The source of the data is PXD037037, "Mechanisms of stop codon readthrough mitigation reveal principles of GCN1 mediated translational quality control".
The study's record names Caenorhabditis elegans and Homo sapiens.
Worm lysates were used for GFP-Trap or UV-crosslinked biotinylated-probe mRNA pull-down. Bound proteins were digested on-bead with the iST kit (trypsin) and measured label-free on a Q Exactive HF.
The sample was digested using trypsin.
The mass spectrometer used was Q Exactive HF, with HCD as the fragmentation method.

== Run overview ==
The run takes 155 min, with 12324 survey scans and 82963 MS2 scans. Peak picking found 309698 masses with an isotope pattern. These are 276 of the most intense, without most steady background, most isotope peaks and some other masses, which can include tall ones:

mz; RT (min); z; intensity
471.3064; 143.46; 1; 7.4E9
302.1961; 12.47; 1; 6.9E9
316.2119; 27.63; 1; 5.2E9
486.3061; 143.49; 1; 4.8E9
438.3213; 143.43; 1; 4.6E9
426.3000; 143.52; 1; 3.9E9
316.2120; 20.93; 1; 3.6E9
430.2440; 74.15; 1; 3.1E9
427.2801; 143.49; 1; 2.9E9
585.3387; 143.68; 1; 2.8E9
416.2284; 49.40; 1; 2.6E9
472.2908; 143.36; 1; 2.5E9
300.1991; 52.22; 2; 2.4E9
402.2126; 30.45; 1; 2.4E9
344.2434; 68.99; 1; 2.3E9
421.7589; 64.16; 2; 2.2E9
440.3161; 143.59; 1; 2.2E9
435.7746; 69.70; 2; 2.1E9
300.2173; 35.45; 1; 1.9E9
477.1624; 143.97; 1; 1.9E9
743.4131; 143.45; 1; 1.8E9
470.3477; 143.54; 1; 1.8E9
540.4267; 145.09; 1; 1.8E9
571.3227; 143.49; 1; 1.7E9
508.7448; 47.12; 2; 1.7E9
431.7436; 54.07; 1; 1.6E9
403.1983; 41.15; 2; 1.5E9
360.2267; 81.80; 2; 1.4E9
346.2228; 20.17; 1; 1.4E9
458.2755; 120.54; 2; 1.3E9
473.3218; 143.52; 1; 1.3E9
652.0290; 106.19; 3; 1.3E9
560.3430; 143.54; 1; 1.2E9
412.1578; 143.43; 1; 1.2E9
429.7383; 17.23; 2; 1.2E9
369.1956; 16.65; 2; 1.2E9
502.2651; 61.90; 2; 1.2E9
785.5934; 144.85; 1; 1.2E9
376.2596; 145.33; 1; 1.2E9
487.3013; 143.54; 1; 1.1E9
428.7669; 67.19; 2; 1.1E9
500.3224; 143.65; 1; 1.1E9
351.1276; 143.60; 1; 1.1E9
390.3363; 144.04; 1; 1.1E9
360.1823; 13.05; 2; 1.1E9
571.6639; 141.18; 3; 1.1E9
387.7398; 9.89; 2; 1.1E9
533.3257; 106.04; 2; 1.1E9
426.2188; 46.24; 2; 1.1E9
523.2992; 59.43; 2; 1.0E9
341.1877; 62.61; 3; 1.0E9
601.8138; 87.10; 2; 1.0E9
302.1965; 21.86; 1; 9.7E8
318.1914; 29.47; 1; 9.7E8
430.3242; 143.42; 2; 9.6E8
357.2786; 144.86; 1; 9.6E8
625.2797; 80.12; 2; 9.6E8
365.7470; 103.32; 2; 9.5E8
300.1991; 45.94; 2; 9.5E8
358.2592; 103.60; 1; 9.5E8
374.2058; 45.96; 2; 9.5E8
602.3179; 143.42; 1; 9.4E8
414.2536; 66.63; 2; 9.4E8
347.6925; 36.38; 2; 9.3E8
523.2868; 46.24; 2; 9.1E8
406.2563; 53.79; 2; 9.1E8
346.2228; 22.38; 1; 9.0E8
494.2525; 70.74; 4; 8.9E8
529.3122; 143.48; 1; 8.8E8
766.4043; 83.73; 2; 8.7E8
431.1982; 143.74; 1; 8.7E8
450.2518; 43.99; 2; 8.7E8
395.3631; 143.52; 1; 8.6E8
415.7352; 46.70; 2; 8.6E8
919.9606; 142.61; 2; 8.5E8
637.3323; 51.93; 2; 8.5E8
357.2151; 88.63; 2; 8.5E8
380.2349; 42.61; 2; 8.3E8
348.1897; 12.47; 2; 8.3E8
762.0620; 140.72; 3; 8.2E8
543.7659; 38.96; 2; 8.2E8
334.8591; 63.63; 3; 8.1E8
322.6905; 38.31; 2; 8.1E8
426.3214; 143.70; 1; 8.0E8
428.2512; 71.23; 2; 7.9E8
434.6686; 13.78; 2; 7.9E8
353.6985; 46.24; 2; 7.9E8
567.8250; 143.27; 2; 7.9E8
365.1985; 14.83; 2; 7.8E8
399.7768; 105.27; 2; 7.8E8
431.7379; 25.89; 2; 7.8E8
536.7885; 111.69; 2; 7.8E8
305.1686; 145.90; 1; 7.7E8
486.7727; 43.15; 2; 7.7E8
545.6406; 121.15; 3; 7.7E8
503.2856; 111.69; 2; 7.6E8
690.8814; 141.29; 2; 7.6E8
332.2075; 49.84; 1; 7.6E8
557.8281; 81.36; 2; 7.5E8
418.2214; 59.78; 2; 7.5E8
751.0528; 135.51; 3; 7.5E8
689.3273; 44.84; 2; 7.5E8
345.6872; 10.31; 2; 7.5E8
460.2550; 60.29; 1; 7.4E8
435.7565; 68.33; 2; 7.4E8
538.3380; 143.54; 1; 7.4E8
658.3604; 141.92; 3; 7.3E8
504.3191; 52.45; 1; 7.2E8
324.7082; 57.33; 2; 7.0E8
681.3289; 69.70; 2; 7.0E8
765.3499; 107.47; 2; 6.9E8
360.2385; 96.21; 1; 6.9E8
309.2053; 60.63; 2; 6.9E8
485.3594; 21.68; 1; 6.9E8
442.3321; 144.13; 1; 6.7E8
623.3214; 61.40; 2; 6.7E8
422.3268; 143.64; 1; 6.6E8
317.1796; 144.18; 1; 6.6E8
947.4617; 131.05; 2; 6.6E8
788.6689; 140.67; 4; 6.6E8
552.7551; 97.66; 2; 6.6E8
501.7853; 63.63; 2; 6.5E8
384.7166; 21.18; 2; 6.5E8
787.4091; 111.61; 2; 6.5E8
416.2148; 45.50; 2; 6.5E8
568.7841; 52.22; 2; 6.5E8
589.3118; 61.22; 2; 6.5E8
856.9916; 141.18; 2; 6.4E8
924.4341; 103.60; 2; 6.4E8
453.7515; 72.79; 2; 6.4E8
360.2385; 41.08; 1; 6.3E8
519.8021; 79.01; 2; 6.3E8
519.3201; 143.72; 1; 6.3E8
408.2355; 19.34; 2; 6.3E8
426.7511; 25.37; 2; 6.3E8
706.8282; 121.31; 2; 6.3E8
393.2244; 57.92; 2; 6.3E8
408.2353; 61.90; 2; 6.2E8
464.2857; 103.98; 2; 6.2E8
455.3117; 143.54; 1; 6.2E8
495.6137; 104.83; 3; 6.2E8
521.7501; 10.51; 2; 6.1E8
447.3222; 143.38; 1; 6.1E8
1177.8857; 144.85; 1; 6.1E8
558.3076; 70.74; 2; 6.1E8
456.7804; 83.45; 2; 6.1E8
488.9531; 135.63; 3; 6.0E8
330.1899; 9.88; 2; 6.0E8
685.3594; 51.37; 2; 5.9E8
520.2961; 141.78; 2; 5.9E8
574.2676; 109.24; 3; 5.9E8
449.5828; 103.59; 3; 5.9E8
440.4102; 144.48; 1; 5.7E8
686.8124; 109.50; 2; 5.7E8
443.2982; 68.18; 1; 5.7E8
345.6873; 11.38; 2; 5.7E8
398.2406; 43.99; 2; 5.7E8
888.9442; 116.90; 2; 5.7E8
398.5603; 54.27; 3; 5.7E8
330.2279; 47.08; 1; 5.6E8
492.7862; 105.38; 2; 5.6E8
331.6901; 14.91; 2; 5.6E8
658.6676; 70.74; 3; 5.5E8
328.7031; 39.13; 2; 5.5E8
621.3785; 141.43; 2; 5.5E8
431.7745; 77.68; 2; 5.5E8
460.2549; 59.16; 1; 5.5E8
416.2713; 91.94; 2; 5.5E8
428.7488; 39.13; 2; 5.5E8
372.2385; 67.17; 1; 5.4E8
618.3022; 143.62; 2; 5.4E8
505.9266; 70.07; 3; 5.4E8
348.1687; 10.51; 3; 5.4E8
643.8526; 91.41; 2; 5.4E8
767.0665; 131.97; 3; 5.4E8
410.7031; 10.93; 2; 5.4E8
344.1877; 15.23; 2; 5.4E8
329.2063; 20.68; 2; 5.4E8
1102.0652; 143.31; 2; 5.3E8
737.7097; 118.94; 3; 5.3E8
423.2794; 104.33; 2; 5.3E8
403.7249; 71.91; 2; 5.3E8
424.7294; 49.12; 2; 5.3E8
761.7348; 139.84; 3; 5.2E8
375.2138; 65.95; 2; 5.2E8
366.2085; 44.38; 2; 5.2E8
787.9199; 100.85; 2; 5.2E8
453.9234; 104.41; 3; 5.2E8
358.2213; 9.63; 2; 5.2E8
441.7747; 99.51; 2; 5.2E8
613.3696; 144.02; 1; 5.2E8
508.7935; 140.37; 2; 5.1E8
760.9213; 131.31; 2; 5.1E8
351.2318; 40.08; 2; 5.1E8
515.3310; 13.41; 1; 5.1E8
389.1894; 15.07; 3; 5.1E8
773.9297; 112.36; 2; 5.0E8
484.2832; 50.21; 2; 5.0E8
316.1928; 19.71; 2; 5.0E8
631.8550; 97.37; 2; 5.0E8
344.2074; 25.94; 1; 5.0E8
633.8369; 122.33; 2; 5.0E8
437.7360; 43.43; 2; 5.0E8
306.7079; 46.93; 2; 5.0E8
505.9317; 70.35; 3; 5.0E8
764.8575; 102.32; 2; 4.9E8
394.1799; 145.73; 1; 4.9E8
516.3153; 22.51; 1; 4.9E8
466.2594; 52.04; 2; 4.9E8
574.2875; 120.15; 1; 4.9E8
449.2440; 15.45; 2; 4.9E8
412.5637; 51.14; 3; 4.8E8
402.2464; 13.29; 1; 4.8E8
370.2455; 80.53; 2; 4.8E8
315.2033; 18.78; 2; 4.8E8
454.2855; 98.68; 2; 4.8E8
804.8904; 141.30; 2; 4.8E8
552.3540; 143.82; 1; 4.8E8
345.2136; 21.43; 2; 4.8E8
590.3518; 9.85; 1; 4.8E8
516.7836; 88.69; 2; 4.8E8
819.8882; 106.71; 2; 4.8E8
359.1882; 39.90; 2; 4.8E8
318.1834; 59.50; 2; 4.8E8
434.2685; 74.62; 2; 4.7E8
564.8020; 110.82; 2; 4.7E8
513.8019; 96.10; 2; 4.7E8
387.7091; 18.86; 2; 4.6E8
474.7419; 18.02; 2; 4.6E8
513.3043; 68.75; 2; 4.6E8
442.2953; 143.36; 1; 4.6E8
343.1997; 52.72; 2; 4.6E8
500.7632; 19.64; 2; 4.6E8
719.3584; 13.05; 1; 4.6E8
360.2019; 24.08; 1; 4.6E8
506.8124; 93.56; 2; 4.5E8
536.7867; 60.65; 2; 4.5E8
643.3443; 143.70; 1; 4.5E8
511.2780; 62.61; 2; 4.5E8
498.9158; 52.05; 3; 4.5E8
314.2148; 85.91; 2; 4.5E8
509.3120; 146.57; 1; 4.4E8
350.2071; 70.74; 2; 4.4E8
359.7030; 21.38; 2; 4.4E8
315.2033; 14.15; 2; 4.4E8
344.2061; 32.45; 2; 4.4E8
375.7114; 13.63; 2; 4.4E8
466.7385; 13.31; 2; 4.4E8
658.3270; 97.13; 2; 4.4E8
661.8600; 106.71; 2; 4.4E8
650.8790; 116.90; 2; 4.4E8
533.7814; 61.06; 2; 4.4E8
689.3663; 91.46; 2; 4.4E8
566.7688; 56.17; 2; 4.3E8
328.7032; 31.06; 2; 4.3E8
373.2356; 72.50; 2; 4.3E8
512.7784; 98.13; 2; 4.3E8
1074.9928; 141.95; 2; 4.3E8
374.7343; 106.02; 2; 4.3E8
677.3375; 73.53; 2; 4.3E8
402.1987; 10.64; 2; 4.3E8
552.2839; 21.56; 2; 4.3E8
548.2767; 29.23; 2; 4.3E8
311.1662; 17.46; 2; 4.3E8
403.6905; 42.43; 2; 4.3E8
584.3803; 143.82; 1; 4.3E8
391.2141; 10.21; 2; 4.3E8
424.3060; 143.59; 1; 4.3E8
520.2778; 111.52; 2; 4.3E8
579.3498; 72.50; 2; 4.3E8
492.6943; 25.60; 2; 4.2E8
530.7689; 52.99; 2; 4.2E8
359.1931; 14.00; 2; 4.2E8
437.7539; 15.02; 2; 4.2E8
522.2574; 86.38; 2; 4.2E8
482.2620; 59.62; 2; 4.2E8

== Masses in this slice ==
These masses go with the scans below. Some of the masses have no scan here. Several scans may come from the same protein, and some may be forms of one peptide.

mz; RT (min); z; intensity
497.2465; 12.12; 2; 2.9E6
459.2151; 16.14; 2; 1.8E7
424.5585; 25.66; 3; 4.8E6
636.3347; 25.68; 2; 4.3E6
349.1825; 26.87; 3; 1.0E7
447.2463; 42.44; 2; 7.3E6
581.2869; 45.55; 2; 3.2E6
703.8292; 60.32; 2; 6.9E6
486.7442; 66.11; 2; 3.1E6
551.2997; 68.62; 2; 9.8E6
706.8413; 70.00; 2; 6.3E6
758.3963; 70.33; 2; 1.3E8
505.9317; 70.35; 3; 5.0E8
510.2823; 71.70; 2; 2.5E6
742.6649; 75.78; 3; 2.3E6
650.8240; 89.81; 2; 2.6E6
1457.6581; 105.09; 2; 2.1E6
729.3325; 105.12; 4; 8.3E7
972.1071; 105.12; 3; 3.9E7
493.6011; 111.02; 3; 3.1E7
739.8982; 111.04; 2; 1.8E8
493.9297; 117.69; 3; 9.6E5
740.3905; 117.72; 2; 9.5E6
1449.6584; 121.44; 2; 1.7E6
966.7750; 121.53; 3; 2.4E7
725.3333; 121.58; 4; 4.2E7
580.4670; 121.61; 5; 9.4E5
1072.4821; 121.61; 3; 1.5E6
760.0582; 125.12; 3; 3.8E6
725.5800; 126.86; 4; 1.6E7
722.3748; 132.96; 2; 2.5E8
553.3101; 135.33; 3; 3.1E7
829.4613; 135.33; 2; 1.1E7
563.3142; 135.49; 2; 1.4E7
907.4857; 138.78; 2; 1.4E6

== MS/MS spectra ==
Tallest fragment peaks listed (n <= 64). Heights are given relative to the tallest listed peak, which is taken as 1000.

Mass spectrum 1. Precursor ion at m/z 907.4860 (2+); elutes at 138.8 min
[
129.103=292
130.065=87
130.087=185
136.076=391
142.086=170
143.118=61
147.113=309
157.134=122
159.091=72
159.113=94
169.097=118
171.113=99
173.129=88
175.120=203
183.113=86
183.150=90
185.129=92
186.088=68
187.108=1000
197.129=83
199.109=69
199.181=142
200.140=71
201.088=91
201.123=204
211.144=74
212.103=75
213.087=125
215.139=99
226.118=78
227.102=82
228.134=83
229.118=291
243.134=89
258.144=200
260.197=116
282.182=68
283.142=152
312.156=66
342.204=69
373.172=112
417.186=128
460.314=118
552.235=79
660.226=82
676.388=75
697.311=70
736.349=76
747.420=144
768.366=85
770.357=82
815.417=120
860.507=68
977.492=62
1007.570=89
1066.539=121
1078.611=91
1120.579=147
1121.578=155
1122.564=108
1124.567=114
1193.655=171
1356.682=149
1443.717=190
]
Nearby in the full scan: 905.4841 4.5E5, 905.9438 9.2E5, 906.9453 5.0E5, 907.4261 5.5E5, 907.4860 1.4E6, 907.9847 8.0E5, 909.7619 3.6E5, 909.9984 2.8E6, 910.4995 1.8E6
Top hit: LAK[+58.0055]SYDAFIASESLIK
Confidence: 75%
Labelled peaks:
ion	m/z
y(1)-H2O	129.103
y(1)-NH3	130.087
Imm-Y	136.076
y(1)	147.113
a(2)	157.134
b(2)	185.129
y(2)	260.197
y(4)	460.314
y(6)	676.388
b(6)	736.349
y(7)	747.420
y(14)++	815.417
y(8)	860.507
y(9)	1007.570
y(10)	1078.611
b(10)-H2O	1120.579
b(10)-H2O isotope	1121.578
y(11)	1193.655
y(12)	1356.682
y(13)	1443.717

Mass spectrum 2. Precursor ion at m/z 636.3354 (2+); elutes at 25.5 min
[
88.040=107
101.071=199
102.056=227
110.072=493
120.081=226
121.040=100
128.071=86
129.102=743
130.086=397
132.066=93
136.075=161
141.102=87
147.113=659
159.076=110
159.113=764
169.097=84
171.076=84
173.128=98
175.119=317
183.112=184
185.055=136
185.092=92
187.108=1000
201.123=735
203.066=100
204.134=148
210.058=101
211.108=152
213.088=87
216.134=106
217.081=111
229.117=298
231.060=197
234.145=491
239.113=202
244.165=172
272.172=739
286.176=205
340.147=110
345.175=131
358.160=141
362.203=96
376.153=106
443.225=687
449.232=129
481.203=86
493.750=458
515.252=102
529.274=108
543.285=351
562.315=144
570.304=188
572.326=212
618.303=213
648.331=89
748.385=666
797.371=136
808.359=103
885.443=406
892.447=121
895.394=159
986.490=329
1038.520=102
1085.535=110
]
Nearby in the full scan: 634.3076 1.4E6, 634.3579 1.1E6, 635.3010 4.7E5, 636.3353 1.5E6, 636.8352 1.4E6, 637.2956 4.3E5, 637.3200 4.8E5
Top hit: SVVTHGESLQSK
Confidence: 99%
Labelled peaks:
ion	m/z
Imm-Q	101.071
Imm-E	102.056
Imm-H	110.072
y(1)-H2O	129.102
y(1)-NH3	130.086
y(1)	147.113
a(2)	159.113
b(2)-H2O	169.097
internal VT-CO	173.128
internal VT-H2O	183.112
b(2)	187.108
internal VT	201.123
y(2)-H2O	216.134
internal ES	217.081
y(2)	234.145
internal TH	239.113
b(3)	286.176
y(3)-NH3	345.175
y(3)	362.203
y(8)++	443.225
y(9)++	493.750
y(10)++	543.285
y(5)	562.315
y(7)	748.385
y(8)	885.443
b(9)-H2O	892.447
y(9)	986.490
b(10)	1038.520

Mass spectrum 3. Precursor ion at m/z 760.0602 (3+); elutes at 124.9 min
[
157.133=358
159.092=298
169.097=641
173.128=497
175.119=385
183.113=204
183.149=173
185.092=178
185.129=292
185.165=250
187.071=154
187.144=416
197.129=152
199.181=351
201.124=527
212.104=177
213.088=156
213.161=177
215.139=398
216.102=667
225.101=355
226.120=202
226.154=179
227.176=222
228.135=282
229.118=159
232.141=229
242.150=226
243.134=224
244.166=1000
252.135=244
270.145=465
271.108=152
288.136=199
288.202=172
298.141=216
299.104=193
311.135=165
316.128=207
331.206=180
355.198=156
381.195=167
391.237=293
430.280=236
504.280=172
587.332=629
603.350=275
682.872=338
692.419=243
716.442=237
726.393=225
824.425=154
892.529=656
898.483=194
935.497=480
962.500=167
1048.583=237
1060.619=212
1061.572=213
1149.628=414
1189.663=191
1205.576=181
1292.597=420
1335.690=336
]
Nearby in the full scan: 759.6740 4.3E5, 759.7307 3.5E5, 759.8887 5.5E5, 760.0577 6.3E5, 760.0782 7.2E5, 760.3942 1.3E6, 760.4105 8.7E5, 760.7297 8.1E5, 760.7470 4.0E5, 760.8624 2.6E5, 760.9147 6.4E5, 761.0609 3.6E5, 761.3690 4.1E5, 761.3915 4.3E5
Top hit: WEPATIESPQTHMALTLQPK
Confidence: 60%
Labelled peaks:
ion	m/z
Imm-W	159.092
y(2)-H2O	226.154
y(2)	244.166
a(2)	288.136
b(2)	316.128
y(3)-NH3	355.198
y(12)++	682.872
y(13)++	726.393

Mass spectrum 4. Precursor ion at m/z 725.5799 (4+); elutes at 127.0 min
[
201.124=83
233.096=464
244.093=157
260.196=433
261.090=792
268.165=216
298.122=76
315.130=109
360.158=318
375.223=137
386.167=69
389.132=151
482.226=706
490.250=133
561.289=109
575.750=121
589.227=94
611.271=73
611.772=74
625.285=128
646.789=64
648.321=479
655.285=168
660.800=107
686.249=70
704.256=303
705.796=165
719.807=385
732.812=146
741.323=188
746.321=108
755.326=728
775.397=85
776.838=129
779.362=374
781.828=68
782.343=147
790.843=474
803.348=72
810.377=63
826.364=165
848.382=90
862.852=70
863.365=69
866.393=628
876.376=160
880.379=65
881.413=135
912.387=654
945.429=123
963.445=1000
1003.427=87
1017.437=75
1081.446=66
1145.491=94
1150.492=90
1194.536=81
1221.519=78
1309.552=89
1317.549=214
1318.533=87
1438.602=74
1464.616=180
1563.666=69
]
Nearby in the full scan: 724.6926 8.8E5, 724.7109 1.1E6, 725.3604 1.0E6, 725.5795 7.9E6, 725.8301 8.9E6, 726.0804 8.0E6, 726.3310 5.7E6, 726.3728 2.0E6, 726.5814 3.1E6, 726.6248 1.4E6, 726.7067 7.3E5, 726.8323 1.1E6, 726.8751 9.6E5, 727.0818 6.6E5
Top hit: none found

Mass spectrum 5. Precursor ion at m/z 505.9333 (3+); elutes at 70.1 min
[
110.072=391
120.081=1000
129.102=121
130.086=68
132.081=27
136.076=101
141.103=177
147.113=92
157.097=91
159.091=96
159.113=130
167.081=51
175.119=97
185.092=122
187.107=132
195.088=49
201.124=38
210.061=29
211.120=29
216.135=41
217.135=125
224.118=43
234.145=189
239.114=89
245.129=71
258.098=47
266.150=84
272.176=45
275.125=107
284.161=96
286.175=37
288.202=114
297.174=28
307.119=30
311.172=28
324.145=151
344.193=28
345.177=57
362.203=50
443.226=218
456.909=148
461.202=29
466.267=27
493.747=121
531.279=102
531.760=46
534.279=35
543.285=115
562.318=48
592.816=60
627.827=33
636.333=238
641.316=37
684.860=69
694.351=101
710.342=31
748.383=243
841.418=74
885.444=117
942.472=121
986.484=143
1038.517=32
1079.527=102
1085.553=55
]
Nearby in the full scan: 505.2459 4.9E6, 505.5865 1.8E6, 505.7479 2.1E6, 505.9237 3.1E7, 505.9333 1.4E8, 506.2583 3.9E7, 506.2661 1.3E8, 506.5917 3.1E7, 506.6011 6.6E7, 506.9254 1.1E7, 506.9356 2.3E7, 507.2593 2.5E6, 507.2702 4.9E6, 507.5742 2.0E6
Against scan 2, this peptide measures about 244.12 Da heavier. The peaks in common include that scan's y(3), y(5), y(7), y(8), y(8)++, y(9), y(9)++ and y(10)++.
Top hit: FPSVVTHGESLQSK
Confidence: 99%
Labelled peaks:
ion	m/z
Imm-H	110.072
Imm-F	120.081
y(1)-H2O	129.102
y(1)-NH3	130.086
y(1)	147.113
internal PS-CO	157.097
internal SV-CO	159.113
internal PS-H2O	167.081
internal PS	185.092
internal SV	187.107
internal HG	195.088
internal VT	201.124
internal TH-CO	211.120
y(2)-H2O	216.135
a(2)	217.135
y(2)	234.145
internal TH	239.114
b(2)	245.129
internal PSV-H2O	266.150
internal PSV	284.161
internal SVV	286.175
y(3)-H2O	344.193
y(3)-NH3	345.177
y(3)	362.203
y(8)++	443.226
y(13)+++	456.909
y(9)++	493.747
y(10)-H2O++	534.279
y(10)++	543.285
y(5)	562.318
y(11)++	592.816
y(12)-NH3++	627.827
y(12)++	636.333
y(13)++	684.860
y(7)	748.383
y(8)	885.444
y(9)	986.484
y(10)	1085.553

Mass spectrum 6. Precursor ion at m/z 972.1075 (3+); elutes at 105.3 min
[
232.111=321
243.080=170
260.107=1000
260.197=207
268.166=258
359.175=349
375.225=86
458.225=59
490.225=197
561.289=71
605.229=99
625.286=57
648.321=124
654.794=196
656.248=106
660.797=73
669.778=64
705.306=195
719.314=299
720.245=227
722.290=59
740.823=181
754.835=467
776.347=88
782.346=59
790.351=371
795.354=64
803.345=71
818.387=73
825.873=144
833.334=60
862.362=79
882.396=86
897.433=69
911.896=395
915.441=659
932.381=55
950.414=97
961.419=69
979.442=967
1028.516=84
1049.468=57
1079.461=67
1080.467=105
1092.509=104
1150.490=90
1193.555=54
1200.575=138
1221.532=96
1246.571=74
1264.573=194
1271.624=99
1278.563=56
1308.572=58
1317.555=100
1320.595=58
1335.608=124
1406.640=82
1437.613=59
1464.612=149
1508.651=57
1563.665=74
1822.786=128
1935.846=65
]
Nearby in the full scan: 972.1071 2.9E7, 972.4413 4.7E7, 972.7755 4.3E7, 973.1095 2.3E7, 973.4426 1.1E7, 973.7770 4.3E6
Top hit: VC[+57.0215]VFGDQHHLDEAAAGDIPSM[+15.9949]SADDLK
Confidence: 99%
Labelled peaks:
ion	m/z
a(2)	232.111
b(2)	260.107
y(2)	260.197
b(3)	359.175
y(3)	375.225
y(9)-CH4SO++	458.225
y(9)++	490.225
y(5)	561.289
y(6)	648.321
b(11)++	654.794
b(12)++	719.314
b(13)++	754.835
b(14)++	790.351
y(7)	795.354
y(8)-CH4SO	818.387
b(15)++	825.873
y(8)	882.396
b(17)++	911.896
y(9)-CH4SO	915.441
y(9)-H2O	961.419
y(9)	979.442
b(9)	1080.467
y(10)	1092.509
b(10)	1193.555
y(12)-CH4SO	1200.575
y(12)-H2O	1246.571
y(12)	1264.573
y(24)++	1278.563
b(11)	1308.572
y(13)	1335.608
y(14)	1406.640
b(12)	1437.613
b(13)	1508.651
b(17)	1822.786
b(18)	1935.846

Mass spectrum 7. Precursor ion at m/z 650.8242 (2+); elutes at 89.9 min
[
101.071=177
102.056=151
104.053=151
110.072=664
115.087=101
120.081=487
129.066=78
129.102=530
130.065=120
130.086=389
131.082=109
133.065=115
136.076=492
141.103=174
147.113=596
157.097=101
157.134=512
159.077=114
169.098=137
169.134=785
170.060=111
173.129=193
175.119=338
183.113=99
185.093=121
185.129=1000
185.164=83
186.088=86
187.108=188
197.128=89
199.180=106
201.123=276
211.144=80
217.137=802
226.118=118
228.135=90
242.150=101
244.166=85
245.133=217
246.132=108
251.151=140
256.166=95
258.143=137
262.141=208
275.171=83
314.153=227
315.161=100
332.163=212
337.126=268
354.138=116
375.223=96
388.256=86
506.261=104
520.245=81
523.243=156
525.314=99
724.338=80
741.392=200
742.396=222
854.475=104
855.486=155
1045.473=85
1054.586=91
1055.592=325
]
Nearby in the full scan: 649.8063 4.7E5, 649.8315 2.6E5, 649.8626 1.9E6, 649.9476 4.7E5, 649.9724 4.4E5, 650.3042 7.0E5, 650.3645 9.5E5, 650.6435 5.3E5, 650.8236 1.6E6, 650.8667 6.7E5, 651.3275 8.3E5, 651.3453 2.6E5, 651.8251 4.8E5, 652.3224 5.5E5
Top hit: LAAPSHW[+31.9898]MLDK
Confidence: 55%
Other candidates: LAAPSHWM[+31.9898]LDK (prob. 30%)
Labelled peaks for the leading candidate:
ion	m/z
Imm-M	104.053
Imm-H	110.072
y(1)-H2O	129.102
y(1)-NH3	130.086
y(1)	147.113
a(2)	157.134
b(2)	185.129
b(3)	256.166
y(2)	262.141
y(3)	375.223
y(4)	506.261
b(9)++	520.245
y(8)++	523.243
y(5)	724.338
y(8)	1045.473

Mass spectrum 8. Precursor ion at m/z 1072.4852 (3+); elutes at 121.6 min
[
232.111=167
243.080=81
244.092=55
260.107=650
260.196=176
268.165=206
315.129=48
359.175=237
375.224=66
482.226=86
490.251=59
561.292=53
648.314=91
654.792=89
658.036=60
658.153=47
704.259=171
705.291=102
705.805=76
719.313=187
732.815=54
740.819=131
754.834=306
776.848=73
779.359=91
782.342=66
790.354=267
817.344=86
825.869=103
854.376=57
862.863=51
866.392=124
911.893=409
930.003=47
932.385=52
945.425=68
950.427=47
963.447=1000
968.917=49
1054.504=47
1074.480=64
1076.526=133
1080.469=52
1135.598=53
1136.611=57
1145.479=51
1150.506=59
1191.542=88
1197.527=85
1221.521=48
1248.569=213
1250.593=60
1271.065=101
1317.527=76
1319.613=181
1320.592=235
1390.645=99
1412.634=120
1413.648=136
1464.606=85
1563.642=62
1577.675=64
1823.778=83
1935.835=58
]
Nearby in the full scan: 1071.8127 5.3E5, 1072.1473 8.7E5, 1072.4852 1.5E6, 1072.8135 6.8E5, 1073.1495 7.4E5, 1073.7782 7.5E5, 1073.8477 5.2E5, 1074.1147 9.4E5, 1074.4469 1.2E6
Relative to scan 6, this peptide measures about 301.13 Da heavier. Shared peaks include scan 6's y(2), y(3), y(5) and y(6).
Top hit: [+42.0106]-M[+15.9949]KVC[+57.0215]VFGDQHHLDEAAAGDIPSMSADDLK
Confidence: 90%
Labelled peaks:
ion	m/z
internal AGD	244.092
y(2)	260.196
internal AAGD	315.129
internal VC[+57.0215]V	359.175
y(3)	375.224
y(9)++	482.226
y(4)	490.251
y(5)	561.292
y(6)	648.314
y(7)	779.359
y(8)	866.392
y(9)-H2O	945.425
y(9)	963.447
y(10)	1076.526
y(11)	1191.542
y(12)	1248.569
y(13)	1319.613
y(14)	1390.645

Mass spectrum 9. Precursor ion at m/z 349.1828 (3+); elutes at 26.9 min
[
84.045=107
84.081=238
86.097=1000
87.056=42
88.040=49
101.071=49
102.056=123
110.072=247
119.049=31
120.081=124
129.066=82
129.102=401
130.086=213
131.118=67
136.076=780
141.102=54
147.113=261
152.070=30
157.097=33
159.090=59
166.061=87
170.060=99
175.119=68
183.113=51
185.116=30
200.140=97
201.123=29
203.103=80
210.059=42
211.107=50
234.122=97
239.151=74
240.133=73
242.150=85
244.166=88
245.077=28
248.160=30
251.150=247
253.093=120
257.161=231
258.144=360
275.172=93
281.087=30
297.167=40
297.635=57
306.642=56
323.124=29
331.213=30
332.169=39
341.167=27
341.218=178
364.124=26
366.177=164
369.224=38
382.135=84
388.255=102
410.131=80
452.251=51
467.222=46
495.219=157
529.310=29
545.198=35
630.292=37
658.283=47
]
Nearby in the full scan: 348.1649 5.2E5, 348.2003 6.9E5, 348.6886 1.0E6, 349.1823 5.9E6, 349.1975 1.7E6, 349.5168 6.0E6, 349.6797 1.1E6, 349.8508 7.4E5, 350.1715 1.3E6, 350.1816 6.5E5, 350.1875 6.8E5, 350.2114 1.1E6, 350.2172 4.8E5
Top hit: IHDEYIQK
Confidence: 99%
Labelled peaks:
ion	m/z
Imm-E-H2O	84.045
Imm-K-NH3	84.081
Imm-L/I	86.097
Imm-D	88.040
Imm-Q	101.071
Imm-E	102.056
Imm-H	110.072
y(1)-H2O	129.102
y(1)-NH3	130.086
Imm-Y	136.076
y(1)	147.113
internal IQ	242.150
internal DE	245.077
b(2)	251.150
internal HD	253.093
y(2)-H2O	257.161
y(2)-NH3	258.144
y(2)	275.172
y(5)-NH3++	332.169
internal HDE-H2O	364.124
b(3)	366.177
internal HDE	382.135
y(3)	388.255
a(4)	467.222
b(4)	495.219
internal HDEY	545.198
a(5)	630.292
b(5)	658.283

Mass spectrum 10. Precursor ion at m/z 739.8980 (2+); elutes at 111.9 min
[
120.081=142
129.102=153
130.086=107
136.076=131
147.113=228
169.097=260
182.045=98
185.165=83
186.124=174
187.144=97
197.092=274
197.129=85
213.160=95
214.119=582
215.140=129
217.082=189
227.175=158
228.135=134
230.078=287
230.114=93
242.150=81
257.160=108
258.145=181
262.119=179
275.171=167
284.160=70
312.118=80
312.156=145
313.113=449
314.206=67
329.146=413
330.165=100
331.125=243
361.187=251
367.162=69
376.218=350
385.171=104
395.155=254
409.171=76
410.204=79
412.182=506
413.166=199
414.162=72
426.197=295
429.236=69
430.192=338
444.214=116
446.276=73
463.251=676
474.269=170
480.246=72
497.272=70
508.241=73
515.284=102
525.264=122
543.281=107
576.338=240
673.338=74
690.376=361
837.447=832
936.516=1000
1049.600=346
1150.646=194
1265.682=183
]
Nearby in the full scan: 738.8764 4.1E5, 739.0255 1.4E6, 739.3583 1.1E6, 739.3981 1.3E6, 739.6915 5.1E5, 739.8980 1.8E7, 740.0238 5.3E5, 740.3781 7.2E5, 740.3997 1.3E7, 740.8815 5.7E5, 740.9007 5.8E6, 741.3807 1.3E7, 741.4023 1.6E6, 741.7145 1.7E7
Top hit: VNDTIVFNISTQK
Confidence: 99%
Labelled peaks:
ion	m/z
Imm-F	120.081
y(1)-H2O	129.102
y(1)-NH3	130.086
y(1)	147.113
internal IV-CO	185.165
a(2)	186.124
internal TI-CO	187.144
b(2)-NH3	197.092
internal TI-H2O	197.129
internal IV	213.160
b(2)	214.119
internal TI	215.140
internal DT	217.082
internal NI	228.135
internal ND	230.078
internal TQ	230.114
y(2)-H2O	257.160
y(2)-NH3	258.145
internal FN	262.119
y(2)	275.171
b(3)-NH3	312.118
internal DTI-H2O	312.156
internal NDT-H2O	313.113
internal TIV	314.206
b(3)	329.146
internal DTI	330.165
internal NDT	331.125
internal VFN	361.187
y(3)	376.218
b(4)-H2O	412.182
b(4)-NH3	413.166
internal DTIV	429.236
b(4)	430.192
y(4)	463.251
internal IVFN	474.269
a(5)	515.284
b(5)-H2O	525.264
b(5)	543.281
y(5)	576.338
y(6)	690.376
y(7)	837.447
y(8)	936.516
y(9)	1049.600
y(10)	1150.646
y(11)	1265.682

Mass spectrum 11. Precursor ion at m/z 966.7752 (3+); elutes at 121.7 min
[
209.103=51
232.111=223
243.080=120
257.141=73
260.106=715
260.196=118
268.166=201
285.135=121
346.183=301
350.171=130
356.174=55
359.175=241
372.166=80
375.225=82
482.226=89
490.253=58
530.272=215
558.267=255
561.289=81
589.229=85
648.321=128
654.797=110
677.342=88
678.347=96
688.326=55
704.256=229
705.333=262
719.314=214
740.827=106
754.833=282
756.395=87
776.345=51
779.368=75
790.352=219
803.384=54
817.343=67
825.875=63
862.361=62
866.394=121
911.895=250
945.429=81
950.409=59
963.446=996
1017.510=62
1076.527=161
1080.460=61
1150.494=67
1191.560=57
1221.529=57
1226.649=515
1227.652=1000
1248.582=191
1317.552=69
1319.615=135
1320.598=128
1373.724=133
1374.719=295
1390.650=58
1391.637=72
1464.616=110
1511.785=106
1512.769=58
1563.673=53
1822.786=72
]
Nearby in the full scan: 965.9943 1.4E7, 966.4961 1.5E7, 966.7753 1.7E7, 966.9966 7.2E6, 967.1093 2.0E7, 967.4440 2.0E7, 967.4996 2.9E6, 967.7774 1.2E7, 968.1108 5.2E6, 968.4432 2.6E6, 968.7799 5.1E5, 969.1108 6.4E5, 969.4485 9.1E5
Compared with scan 6, this peptide measures about 16.00 Da lighter. Recurring here: scan 6's b(14)++, b(15)++, b(17), b(17)++, y(2), y(3), y(5) and y(6). Moved by the same mass, divided by the ion's charge: scan 6's y(7) to 779.368, y(8) to 866.394, y(9) to 963.446, y(9)++ to 482.226, y(10) to 1076.527.
Top hit: VC[+57.0215]VFGDQHHLDEAAAGDIPSMSADDLK
Confidence: 99%
Labelled peaks:
ion	m/z
a(2)	232.111
b(2)	260.106
y(2)	260.196
b(3)	359.175
y(3)	375.225
y(9)++	482.226
y(4)	490.253
y(5)	561.289
internal PSMSAD	589.229
y(6)	648.321
b(11)++	654.797
b(12)++	719.314
b(13)++	754.833
y(7)	779.368
b(14)++	790.352
b(15)++	825.875
y(8)	866.394
b(17)++	911.895
y(9)-H2O	945.429
y(9)	963.446
y(10)	1076.527
b(9)	1080.460
y(11)	1191.560
y(12)	1248.582
y(13)	1319.615
y(14)	1390.650
b(17)	1822.786

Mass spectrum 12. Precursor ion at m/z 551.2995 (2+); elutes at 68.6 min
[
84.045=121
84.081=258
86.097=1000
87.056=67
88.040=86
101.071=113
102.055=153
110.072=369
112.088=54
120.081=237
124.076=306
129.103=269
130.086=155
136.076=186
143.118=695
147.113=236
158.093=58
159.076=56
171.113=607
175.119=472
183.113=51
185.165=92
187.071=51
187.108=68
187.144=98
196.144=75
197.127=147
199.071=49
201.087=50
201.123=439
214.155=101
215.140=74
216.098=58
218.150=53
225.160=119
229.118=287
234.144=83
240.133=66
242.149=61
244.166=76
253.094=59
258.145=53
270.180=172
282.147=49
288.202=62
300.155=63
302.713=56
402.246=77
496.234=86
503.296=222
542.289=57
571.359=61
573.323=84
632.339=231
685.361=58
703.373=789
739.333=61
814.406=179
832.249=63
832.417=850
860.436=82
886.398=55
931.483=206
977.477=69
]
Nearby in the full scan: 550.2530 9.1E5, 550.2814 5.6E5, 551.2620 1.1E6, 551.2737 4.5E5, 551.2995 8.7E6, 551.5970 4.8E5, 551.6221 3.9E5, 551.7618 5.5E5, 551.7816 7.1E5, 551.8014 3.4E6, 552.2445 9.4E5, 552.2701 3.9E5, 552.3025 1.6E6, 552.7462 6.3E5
Top hit: GLVEAETNLR
Confidence: 99%
Labelled peaks:
ion	m/z
Imm-E-H2O	84.045
Imm-L/I	86.097
Imm-N	87.056
Imm-E	102.055
Imm-R-NH3	112.088
a(2)	143.118
y(1)-NH3	158.093
b(2)	171.113
y(1)	175.119
internal EA	201.087
internal VE-CO	201.123
internal TN	216.098
internal VE	229.118
b(3)	270.180
internal VEA-H2O	282.147
y(2)	288.202
internal VEA	300.155
y(3)	402.246
y(4)	503.296
precursor-H2O++	542.289
y(5)	632.339
y(6)-H2O	685.361
y(6)	703.373
b(8)	814.406
y(7)	832.417
y(8)	931.483

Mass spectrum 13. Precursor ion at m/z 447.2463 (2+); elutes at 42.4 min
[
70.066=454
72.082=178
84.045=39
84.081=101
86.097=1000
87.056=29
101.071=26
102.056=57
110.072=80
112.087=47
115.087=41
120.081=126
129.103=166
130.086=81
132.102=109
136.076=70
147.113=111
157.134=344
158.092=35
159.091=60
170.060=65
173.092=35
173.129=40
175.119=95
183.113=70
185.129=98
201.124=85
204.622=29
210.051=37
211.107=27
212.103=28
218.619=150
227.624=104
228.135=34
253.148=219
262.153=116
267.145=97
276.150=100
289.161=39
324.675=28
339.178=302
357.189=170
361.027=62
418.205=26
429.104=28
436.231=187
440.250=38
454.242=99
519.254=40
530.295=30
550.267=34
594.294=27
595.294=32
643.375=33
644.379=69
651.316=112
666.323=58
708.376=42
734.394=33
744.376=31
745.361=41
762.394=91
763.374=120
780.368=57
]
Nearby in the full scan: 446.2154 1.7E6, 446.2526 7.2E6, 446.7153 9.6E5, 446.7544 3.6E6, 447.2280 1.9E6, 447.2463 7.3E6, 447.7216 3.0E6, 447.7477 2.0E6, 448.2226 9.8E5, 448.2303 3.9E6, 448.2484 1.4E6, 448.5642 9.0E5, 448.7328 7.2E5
Top hit: EARPPPNL
Confidence: 95%
Labelled peaks:
ion	m/z
Imm-P	70.066
Imm-E-H2O	84.045
Imm-L/I	86.097
Imm-N	87.056
a(1)	102.056
Imm-R-NH3	112.087
y(1)	132.102
a(2)	173.092
internal PN	212.103
b(4)-H2O++	218.619
b(4)++	227.624
y(2)-H2O	228.135
b(5)-H2O++	267.145
b(5)++	276.150
b(6)++	324.675
b(3)-H2O	339.178
b(3)	357.189
b(4)-H2O	436.231
y(4)	440.250
b(4)	454.242
a(7)	734.394
b(7)-H2O	744.376
b(7)-NH3	745.361
b(7)	762.394

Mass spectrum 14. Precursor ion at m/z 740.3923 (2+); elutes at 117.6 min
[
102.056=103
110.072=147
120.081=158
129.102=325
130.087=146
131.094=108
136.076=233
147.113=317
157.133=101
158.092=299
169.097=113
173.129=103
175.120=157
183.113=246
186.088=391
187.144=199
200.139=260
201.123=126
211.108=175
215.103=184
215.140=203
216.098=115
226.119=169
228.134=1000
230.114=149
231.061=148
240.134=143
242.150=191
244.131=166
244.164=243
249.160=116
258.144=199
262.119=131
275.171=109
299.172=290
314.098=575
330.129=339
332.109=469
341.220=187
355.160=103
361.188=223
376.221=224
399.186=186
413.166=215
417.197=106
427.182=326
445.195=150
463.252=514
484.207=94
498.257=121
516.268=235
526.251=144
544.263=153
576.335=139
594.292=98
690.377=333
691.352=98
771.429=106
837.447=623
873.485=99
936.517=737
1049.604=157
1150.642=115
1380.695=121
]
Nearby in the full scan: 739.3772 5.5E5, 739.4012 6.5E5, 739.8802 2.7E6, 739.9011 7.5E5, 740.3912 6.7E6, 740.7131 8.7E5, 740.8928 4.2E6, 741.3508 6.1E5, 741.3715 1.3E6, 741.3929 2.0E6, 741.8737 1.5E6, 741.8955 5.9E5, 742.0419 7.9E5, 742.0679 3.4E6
Relative to scan 10, the neutral mass is about 0.99 Da heavier. The peaks in common include that scan's y(3), y(4), y(5), y(6), y(7), y(8), y(9) and y(10). Moved by the same mass: that scan's b(2) to 215.103, b(3) to 330.129, b(5) to 544.263.
Top hit: VN[+0.9840]DTIVFNISTQK
Confidence: 99%
Labelled peaks:
ion	m/z
Imm-F	120.081
y(1)-H2O	129.102
y(1)-NH3	130.087
y(1)	147.113
b(2)	215.103
y(2)-NH3	258.144
y(2)	275.171
internal N[+0.9840]DT-H2O	314.098
b(3)	330.129
internal N[+0.9840]DT	332.109
internal VFN	361.188
y(3)	376.221
b(4)-H2O	413.166
internal N[+0.9840]DTI	445.195
y(4)	463.252
a(5)	516.268
b(5)-H2O	526.251
b(5)	544.263
y(5)	576.335
y(6)	690.377
y(7)	837.447
y(8)	936.517
y(9)	1049.604
y(10)	1150.642
y(12)	1380.695

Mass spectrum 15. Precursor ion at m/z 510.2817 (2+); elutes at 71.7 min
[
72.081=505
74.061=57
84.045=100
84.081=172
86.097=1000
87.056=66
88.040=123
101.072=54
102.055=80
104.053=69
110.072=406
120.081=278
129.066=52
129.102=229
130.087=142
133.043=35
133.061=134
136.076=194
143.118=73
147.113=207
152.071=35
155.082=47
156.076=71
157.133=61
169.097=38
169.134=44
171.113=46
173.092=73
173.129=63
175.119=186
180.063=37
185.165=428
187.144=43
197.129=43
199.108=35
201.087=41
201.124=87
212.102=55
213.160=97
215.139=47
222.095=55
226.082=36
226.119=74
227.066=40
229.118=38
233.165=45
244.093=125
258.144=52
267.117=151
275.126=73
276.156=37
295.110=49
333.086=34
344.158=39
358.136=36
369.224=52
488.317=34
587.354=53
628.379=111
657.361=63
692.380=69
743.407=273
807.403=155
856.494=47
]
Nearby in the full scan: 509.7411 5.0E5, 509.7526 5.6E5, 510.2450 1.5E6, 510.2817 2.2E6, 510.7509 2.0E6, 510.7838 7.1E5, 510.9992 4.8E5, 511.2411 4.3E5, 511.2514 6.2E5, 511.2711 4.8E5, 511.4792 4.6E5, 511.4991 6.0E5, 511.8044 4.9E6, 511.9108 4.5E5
Top hit: VLDGM[+15.9949]LTVR
Confidence: 65%
Labelled peaks:
ion	m/z
Imm-V	72.081
Imm-T	74.061
Imm-L/I	86.097
Imm-D	88.040
Imm-M	104.053
y(1)	175.119
a(2)	185.165
b(2)	213.160
y(4)	488.317
y(6)-CH4SO	628.379
y(6)	692.380
y(7)-CH4SO	743.407
y(7)	807.403
y(8)-CH4SO	856.494

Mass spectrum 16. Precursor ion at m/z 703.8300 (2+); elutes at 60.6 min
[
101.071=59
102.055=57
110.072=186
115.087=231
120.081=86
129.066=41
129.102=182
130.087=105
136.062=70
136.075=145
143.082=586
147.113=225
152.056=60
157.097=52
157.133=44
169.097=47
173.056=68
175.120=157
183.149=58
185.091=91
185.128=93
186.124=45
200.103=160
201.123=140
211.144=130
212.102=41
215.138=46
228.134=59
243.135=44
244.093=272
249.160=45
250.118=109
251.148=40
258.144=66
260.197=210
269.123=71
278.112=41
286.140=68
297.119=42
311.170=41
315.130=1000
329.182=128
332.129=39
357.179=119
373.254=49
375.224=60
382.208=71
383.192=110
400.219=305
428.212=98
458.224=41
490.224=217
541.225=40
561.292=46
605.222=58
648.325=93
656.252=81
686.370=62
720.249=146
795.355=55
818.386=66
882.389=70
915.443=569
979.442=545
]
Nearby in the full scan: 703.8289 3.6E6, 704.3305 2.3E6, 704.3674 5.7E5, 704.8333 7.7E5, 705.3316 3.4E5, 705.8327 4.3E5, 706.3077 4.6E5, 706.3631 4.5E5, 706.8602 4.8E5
Against scan 6, this peptide measures about 1507.66 Da lighter. Shared peaks include that scan's y(2), y(3), y(5), y(6), y(7), y(8), y(9) and y(9)++. Moved by the same mass: scan 6's b(17) to 315.130 (b(4) here).
Top hit: AAGDIPSM[+15.9949]SADDLK
Confidence: 99%
Labelled peaks:
ion	m/z
internal AG-CO	101.071
a(2)	115.087
internal AG	129.066
y(1)-H2O	129.102
y(1)-NH3	130.087
b(2)	143.082
y(1)	147.113
internal PS-CO	157.097
internal GD	173.056
internal IP-CO	183.149
internal PS	185.091
b(3)	200.103
internal IP	211.144
internal AGD	244.093
y(2)	260.197
internal GDI	286.140
b(4)-H2O	297.119
b(4)	315.130
internal PSM[+15.9949]	332.129
internal AGDI	357.179
y(3)	375.224
internal GDIP	383.192
a(5)	400.219
b(5)	428.212
y(9)-CH4SO++	458.224
y(9)++	490.224
y(5)	561.292
internal PSM[+15.9949]SAD	605.222
y(6)	648.325
y(7)	795.355
y(8)-CH4SO	818.386
y(8)	882.389
y(9)-CH4SO	915.443
y(9)	979.442

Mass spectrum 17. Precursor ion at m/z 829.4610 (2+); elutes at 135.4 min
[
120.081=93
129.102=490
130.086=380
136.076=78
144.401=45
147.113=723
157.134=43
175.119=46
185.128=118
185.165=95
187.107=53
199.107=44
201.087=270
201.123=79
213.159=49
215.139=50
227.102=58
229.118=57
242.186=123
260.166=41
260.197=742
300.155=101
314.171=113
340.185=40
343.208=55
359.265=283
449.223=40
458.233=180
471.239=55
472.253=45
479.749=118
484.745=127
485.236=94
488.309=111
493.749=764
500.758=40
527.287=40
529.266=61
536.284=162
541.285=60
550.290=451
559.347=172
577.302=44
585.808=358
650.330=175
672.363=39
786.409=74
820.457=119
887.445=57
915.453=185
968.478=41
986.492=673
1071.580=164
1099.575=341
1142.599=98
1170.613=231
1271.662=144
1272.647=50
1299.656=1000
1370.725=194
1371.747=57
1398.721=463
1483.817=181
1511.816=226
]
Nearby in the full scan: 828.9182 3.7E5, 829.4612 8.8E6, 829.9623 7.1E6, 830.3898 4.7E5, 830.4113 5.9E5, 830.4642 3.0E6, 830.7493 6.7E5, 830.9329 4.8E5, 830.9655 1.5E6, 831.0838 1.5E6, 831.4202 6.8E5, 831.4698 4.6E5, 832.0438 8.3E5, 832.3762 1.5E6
Top hit: VSRESLNEAIAEVLK
Confidence: 99%
Labelled peaks:
ion	m/z
y(1)-H2O	129.102
y(1)-NH3	130.086
y(1)	147.113
internal AI-CO	157.134
internal AI	185.128
internal VL-CO	185.165
b(2)	187.107
internal EA	201.087
internal SL	201.123
internal VL	213.159
internal EV	229.118
y(2)-H2O	242.186
y(2)	260.197
internal AEV	300.155
internal EAI	314.171
b(3)	343.208
y(3)	359.265
b(8)-H2O++	449.223
b(8)++	458.233
b(4)	472.253
b(9)-H2O++	484.745
b(9)-NH3++	485.236
y(4)	488.309
b(9)++	493.749
b(10)-H2O++	541.285
b(10)++	550.290
y(5)	559.347
b(11)-NH3++	577.302
b(11)++	585.808
b(12)++	650.330
b(6)	672.363
b(7)	786.409
precursor-H2O++	820.457
b(8)	915.453
b(9)-H2O	968.478
b(9)	986.492
a(10)	1071.580
b(10)	1099.575
b(11)	1170.613
a(12)	1271.662
b(12)	1299.656
a(13)	1370.725
b(13)	1398.721
a(14)	1483.817
b(14)	1511.816

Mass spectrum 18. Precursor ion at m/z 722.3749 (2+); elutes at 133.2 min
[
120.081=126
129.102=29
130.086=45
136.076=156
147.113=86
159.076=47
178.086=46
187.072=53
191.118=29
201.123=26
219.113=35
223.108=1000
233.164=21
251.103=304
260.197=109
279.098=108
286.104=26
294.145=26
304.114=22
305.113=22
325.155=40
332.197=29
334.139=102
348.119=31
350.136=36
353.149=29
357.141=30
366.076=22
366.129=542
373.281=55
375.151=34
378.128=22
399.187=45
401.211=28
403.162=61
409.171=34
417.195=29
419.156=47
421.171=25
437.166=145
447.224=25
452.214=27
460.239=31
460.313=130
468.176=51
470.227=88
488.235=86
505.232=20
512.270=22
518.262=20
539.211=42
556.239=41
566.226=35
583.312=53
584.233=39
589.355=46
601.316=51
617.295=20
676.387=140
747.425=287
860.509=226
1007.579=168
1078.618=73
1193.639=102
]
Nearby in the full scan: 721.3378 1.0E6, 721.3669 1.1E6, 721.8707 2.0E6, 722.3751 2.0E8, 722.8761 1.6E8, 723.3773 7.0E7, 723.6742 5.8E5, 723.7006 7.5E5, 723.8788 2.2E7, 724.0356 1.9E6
Top hit: SYDAFIASESLIK
Confidence: 99%
Labelled peaks:
ion	m/z
Imm-F	120.081
y(1)-H2O	129.102
y(1)-NH3	130.086
Imm-Y	136.076
y(1)	147.113
internal AS	159.076
internal DA	187.072
internal AF-CO	191.118
internal SL	201.123
internal AF	219.113
a(2)	223.108
b(2)	251.103
y(2)	260.197
internal YD	279.098
internal SES-H2O	286.104
internal SES	304.114
internal AFI	332.197
internal DAF	334.139
b(3)-H2O	348.119
internal YDA	350.136
b(3)	366.129
y(3)	373.281
internal ASES	375.151
a(4)	409.171
internal SESL	417.195
b(4)-H2O	419.156
b(4)	437.166
internal DAFI	447.224
y(4)	460.313
a(5)	556.239
b(5)-H2O	566.226
b(5)	584.233
y(5)	589.355
y(6)	676.387
y(7)	747.425
y(8)	860.509
y(9)	1007.579
y(10)	1078.618
y(11)	1193.639

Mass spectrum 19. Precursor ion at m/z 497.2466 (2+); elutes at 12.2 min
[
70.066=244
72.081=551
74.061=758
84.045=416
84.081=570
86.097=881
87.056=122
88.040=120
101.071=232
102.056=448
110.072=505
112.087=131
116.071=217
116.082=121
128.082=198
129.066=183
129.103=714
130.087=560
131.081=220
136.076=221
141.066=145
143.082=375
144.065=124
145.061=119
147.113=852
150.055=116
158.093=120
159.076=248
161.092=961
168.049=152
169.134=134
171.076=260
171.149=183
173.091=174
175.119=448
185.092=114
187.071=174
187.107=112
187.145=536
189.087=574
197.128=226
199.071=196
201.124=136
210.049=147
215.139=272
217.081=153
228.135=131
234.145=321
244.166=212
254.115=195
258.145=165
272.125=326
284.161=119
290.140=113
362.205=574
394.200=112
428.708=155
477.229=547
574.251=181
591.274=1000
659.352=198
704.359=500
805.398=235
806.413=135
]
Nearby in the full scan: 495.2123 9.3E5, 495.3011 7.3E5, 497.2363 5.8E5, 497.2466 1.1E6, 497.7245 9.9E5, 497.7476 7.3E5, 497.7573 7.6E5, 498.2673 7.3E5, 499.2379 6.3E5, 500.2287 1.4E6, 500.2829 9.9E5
Top hit: unknown

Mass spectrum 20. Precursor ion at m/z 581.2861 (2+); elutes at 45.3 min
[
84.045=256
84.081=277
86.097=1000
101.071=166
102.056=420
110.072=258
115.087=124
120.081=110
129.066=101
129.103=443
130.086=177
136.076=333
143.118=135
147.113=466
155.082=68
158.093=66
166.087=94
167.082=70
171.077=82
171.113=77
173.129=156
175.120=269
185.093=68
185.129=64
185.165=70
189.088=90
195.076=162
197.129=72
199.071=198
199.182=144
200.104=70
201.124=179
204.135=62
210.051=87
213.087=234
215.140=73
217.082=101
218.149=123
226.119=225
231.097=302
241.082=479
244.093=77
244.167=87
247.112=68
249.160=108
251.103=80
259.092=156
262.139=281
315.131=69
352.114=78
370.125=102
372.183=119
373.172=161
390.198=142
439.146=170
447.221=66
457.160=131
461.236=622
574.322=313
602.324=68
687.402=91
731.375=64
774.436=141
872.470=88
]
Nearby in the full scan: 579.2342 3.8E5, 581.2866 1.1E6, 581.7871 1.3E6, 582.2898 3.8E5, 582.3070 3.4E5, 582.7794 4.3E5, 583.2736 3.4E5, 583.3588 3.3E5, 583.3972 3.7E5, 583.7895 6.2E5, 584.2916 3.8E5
Top hit: EEESLIAQDK
Confidence: 99%
Labelled peaks:
ion	m/z
Imm-E-H2O	84.045
Imm-K-NH3	84.081
Imm-L/I	86.097
Imm-Q	101.071
a(1)	102.056
y(1)-H2O	129.103
y(1)-NH3	130.086
y(1)	147.113
internal SL-CO	173.129
internal IA	185.129
internal ES-CO	189.088
internal ES-H2O	199.071
internal AQ	200.104
internal SL	201.124
internal ES	217.082
a(2)	231.097
b(2)-H2O	241.082
internal QD	244.093
b(2)	259.092
y(2)	262.139
internal AQD	315.131
b(3)-H2O	370.125
y(3)-H2O	372.183
y(3)-NH3	373.172
y(3)	390.198
b(4)-H2O	457.160
y(4)	461.236
y(5)	574.322
y(6)	687.402
y(7)	774.436

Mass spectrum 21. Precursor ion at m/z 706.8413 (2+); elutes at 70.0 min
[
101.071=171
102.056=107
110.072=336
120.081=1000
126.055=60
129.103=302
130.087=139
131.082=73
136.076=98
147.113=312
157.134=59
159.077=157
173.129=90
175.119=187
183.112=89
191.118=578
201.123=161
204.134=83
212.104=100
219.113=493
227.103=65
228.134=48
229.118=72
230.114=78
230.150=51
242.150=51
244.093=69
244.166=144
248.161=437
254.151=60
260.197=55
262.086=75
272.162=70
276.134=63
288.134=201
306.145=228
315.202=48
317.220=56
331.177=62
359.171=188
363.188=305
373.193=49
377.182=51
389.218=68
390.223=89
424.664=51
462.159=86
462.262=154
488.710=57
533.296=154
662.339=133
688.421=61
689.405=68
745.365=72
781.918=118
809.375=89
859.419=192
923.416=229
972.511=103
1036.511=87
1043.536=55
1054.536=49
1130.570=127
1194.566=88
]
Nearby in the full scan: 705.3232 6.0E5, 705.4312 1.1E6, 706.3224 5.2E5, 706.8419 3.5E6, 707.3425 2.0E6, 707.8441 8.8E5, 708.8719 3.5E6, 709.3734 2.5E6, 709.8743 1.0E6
Top hit: FASALNM[+15.9949]EAVDTK
Confidence: 99%
Labelled peaks:
ion	m/z
Imm-E	102.056
Imm-F	120.081
y(1)-H2O	129.103
y(1)-NH3	130.087
internal AS-CO	131.082
y(1)	147.113
internal AS	159.077
a(2)	191.118
internal ASA-H2O	212.104
b(2)	219.113
internal LN	228.134
internal ASA	230.114
y(2)-H2O	230.150
y(2)	248.161
internal SAL-H2O	254.151
internal NM[+15.9949]	262.086
internal SAL	272.162
b(3)-H2O	288.134
b(3)	306.145
b(4)-H2O	359.171
y(3)	363.188
b(4)	377.182
y(4)	462.262
y(5)	533.296
y(6)	662.339
y(7)	809.375
y(8)-CH4SO	859.419
y(8)	923.416
y(9)	1036.511
y(10)-CH4SO	1043.536
y(11)-CH4SO	1130.570
y(11)	1194.566

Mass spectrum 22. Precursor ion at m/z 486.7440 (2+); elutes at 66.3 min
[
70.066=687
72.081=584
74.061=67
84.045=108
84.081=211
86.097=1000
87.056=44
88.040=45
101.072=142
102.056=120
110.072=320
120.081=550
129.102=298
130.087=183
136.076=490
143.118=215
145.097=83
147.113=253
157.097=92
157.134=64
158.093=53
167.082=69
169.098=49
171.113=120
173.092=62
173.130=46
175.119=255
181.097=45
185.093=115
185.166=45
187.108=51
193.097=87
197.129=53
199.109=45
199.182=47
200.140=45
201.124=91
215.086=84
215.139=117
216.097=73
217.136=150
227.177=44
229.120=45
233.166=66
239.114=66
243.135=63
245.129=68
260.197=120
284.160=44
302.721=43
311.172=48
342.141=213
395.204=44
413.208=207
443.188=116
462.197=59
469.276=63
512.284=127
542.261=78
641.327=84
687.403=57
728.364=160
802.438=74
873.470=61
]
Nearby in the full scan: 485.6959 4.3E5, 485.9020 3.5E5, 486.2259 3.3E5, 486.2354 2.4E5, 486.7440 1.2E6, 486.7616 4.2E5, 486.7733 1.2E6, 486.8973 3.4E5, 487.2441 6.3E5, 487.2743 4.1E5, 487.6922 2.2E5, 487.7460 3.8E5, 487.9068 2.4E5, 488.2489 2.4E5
Against scan 5, the neutral mass is about 543.30 Da lighter. Shared peaks include scan 5's b(2). Moved by the same mass: scan 5's y(8) to 342.141 (y(3) here), y(9) to 443.188 (y(4) here), y(10) to 542.261 (y(5) here).
Top hit: FPSVVTHGE
Confidence: 90%
Labelled peaks:
ion	m/z
Imm-P	70.066
Imm-V	72.081
Imm-T	74.061
Imm-E-H2O	84.045
Imm-E	102.056
Imm-H	110.072
Imm-F	120.081
a(2)	217.136
b(2)	245.129
internal PSV	284.160
y(3)	342.141
internal VTHG	395.204
y(4)	443.188
b(5)-H2O	512.284
y(5)	542.261
y(6)	641.327
y(7)	728.364

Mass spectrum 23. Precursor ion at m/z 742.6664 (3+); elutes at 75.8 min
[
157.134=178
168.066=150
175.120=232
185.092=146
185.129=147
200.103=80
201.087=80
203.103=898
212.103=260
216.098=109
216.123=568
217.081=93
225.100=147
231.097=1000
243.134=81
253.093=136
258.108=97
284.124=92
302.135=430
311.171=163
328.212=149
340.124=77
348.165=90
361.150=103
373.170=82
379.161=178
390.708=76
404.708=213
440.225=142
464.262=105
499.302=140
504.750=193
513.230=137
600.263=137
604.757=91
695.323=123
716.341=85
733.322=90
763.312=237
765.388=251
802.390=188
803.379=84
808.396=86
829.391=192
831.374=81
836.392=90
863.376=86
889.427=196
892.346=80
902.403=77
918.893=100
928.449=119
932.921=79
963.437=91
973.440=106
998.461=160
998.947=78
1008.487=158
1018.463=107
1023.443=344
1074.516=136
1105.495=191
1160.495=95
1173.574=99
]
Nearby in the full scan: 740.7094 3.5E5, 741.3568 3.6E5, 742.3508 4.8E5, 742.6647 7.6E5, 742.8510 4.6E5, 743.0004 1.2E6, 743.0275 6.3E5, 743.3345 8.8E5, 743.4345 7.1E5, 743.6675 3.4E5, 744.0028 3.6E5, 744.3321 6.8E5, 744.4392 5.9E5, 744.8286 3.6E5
Top hit: TEAAQEADHLHPYYSHDEL
Confidence: 99%
Labelled peaks:
ion	m/z
a(2)	203.103
b(2)	231.097
y(2)-H2O	243.134
b(3)-H2O	284.124
b(3)	302.135
internal SHD	340.124
b(4)	373.170
y(4)	513.230
y(5)	600.263
y(14)++	863.376
y(15)-NH3++	918.893
y(8)	1023.443
y(9)	1160.495

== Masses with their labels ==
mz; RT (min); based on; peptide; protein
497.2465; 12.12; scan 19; unknown; -
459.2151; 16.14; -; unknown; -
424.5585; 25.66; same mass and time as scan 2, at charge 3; SVVTHGESLQSK; rpl-10a
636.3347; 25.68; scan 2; SVVTHGESLQSK; rpl-10a
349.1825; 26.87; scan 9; IHDEYIQK; tmem-120
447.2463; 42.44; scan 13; EARPPPNL; cest-25
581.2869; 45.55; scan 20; EEESLIAQDK; calu-2
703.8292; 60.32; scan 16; AAGDIPSM[+15.9949]SADDLK; rpl-10a
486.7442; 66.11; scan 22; FPSVVTHGE; rpl-10a
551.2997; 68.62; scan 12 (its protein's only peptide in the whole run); GLVEAETNLR; pfd-1 (rests on one peptide)
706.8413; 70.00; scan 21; FASALNM[+15.9949]EAVDTK; cest-25
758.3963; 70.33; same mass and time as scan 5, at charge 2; FPSVVTHGESLQSK; rpl-10a
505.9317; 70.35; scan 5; FPSVVTHGESLQSK; rpl-10a
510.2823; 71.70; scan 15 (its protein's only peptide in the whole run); VLDGM[+15.9949]LTVR (uncertain); cyn-11, if the peptide is right (rests on one peptide)
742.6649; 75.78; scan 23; TEAAQEADHLHPYYSHDEL; calu-2
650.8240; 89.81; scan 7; LAAPSHW[+31.9898]MLDK (site uncertain); rps-4
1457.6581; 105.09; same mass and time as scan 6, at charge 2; VC[+57.0215]VFGDQHHLDEAAAGDIPSM[+15.9949]SADDLK; rpl-10a
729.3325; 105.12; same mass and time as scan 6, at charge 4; VC[+57.0215]VFGDQHHLDEAAAGDIPSM[+15.9949]SADDLK; rpl-10a
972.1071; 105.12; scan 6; VC[+57.0215]VFGDQHHLDEAAAGDIPSM[+15.9949]SADDLK; rpl-10a
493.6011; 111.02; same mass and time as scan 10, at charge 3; VNDTIVFNISTQK; rps-4
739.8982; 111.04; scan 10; VNDTIVFNISTQK; rps-4
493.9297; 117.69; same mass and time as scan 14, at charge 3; VN[+0.9840]DTIVFNISTQK; rps-4
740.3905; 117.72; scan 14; VN[+0.9840]DTIVFNISTQK; rps-4
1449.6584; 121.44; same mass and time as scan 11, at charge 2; VC[+57.0215]VFGDQHHLDEAAAGDIPSMSADDLK; rpl-10a
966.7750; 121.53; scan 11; VC[+57.0215]VFGDQHHLDEAAAGDIPSMSADDLK; rpl-10a
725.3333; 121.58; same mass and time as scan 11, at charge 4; VC[+57.0215]VFGDQHHLDEAAAGDIPSMSADDLK; rpl-10a
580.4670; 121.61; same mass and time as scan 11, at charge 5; VC[+57.0215]VFGDQHHLDEAAAGDIPSMSADDLK; rpl-10a
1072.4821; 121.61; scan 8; [+42.0106]-M[+15.9949]KVC[+57.0215]VFGDQHHLDEAAAGDIPSMSADDLK; rpl-10a
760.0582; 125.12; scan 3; WEPATIESPQTHMALTLQPK (uncertain); cest-25, if the peptide is right
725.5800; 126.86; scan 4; unknown; -
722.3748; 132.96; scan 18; SYDAFIASESLIK; rpl-10a
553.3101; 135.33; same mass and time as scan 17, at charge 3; VSRESLNEAIAEVLK; rpl-10a
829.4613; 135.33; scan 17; VSRESLNEAIAEVLK; rpl-10a
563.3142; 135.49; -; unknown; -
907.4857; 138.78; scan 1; LAK[+58.0055]SYDAFIASESLIK (uncertain); rpl-10a, if the peptide is right

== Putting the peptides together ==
- Scans 2, 5, 6, 8, 11, 16, 17, 18 and 22: 8 peptides of Large ribosomal subunit protein uL1 (rpl-10a, Q9N4I4). These scans cover residues 4-18, 62-90, 105-117 and 133-146 of its 216 residues. Scan 1 may belong here too.
- Scans 7, 10 and 14: 2 peptides of Small ribosomal subunit protein eS4 (rps-4, Q9N3X2). These scans cover residues 11-21 and 155-167 of its 259 residues.
- Scans 13 and 21: 2 peptides of Carboxylesterase type B domain-containing protein (cest-25, Q9BL43). These scans cover residues 279-291 and 543-550 of its 550 residues. Scan 3 may belong here too.
- Scans 20 and 23: 2 peptides of EF-hand domain-containing protein (calu-2, Q9TYS8). These scans cover residues 120-129 and 268-286 of its 286 residues.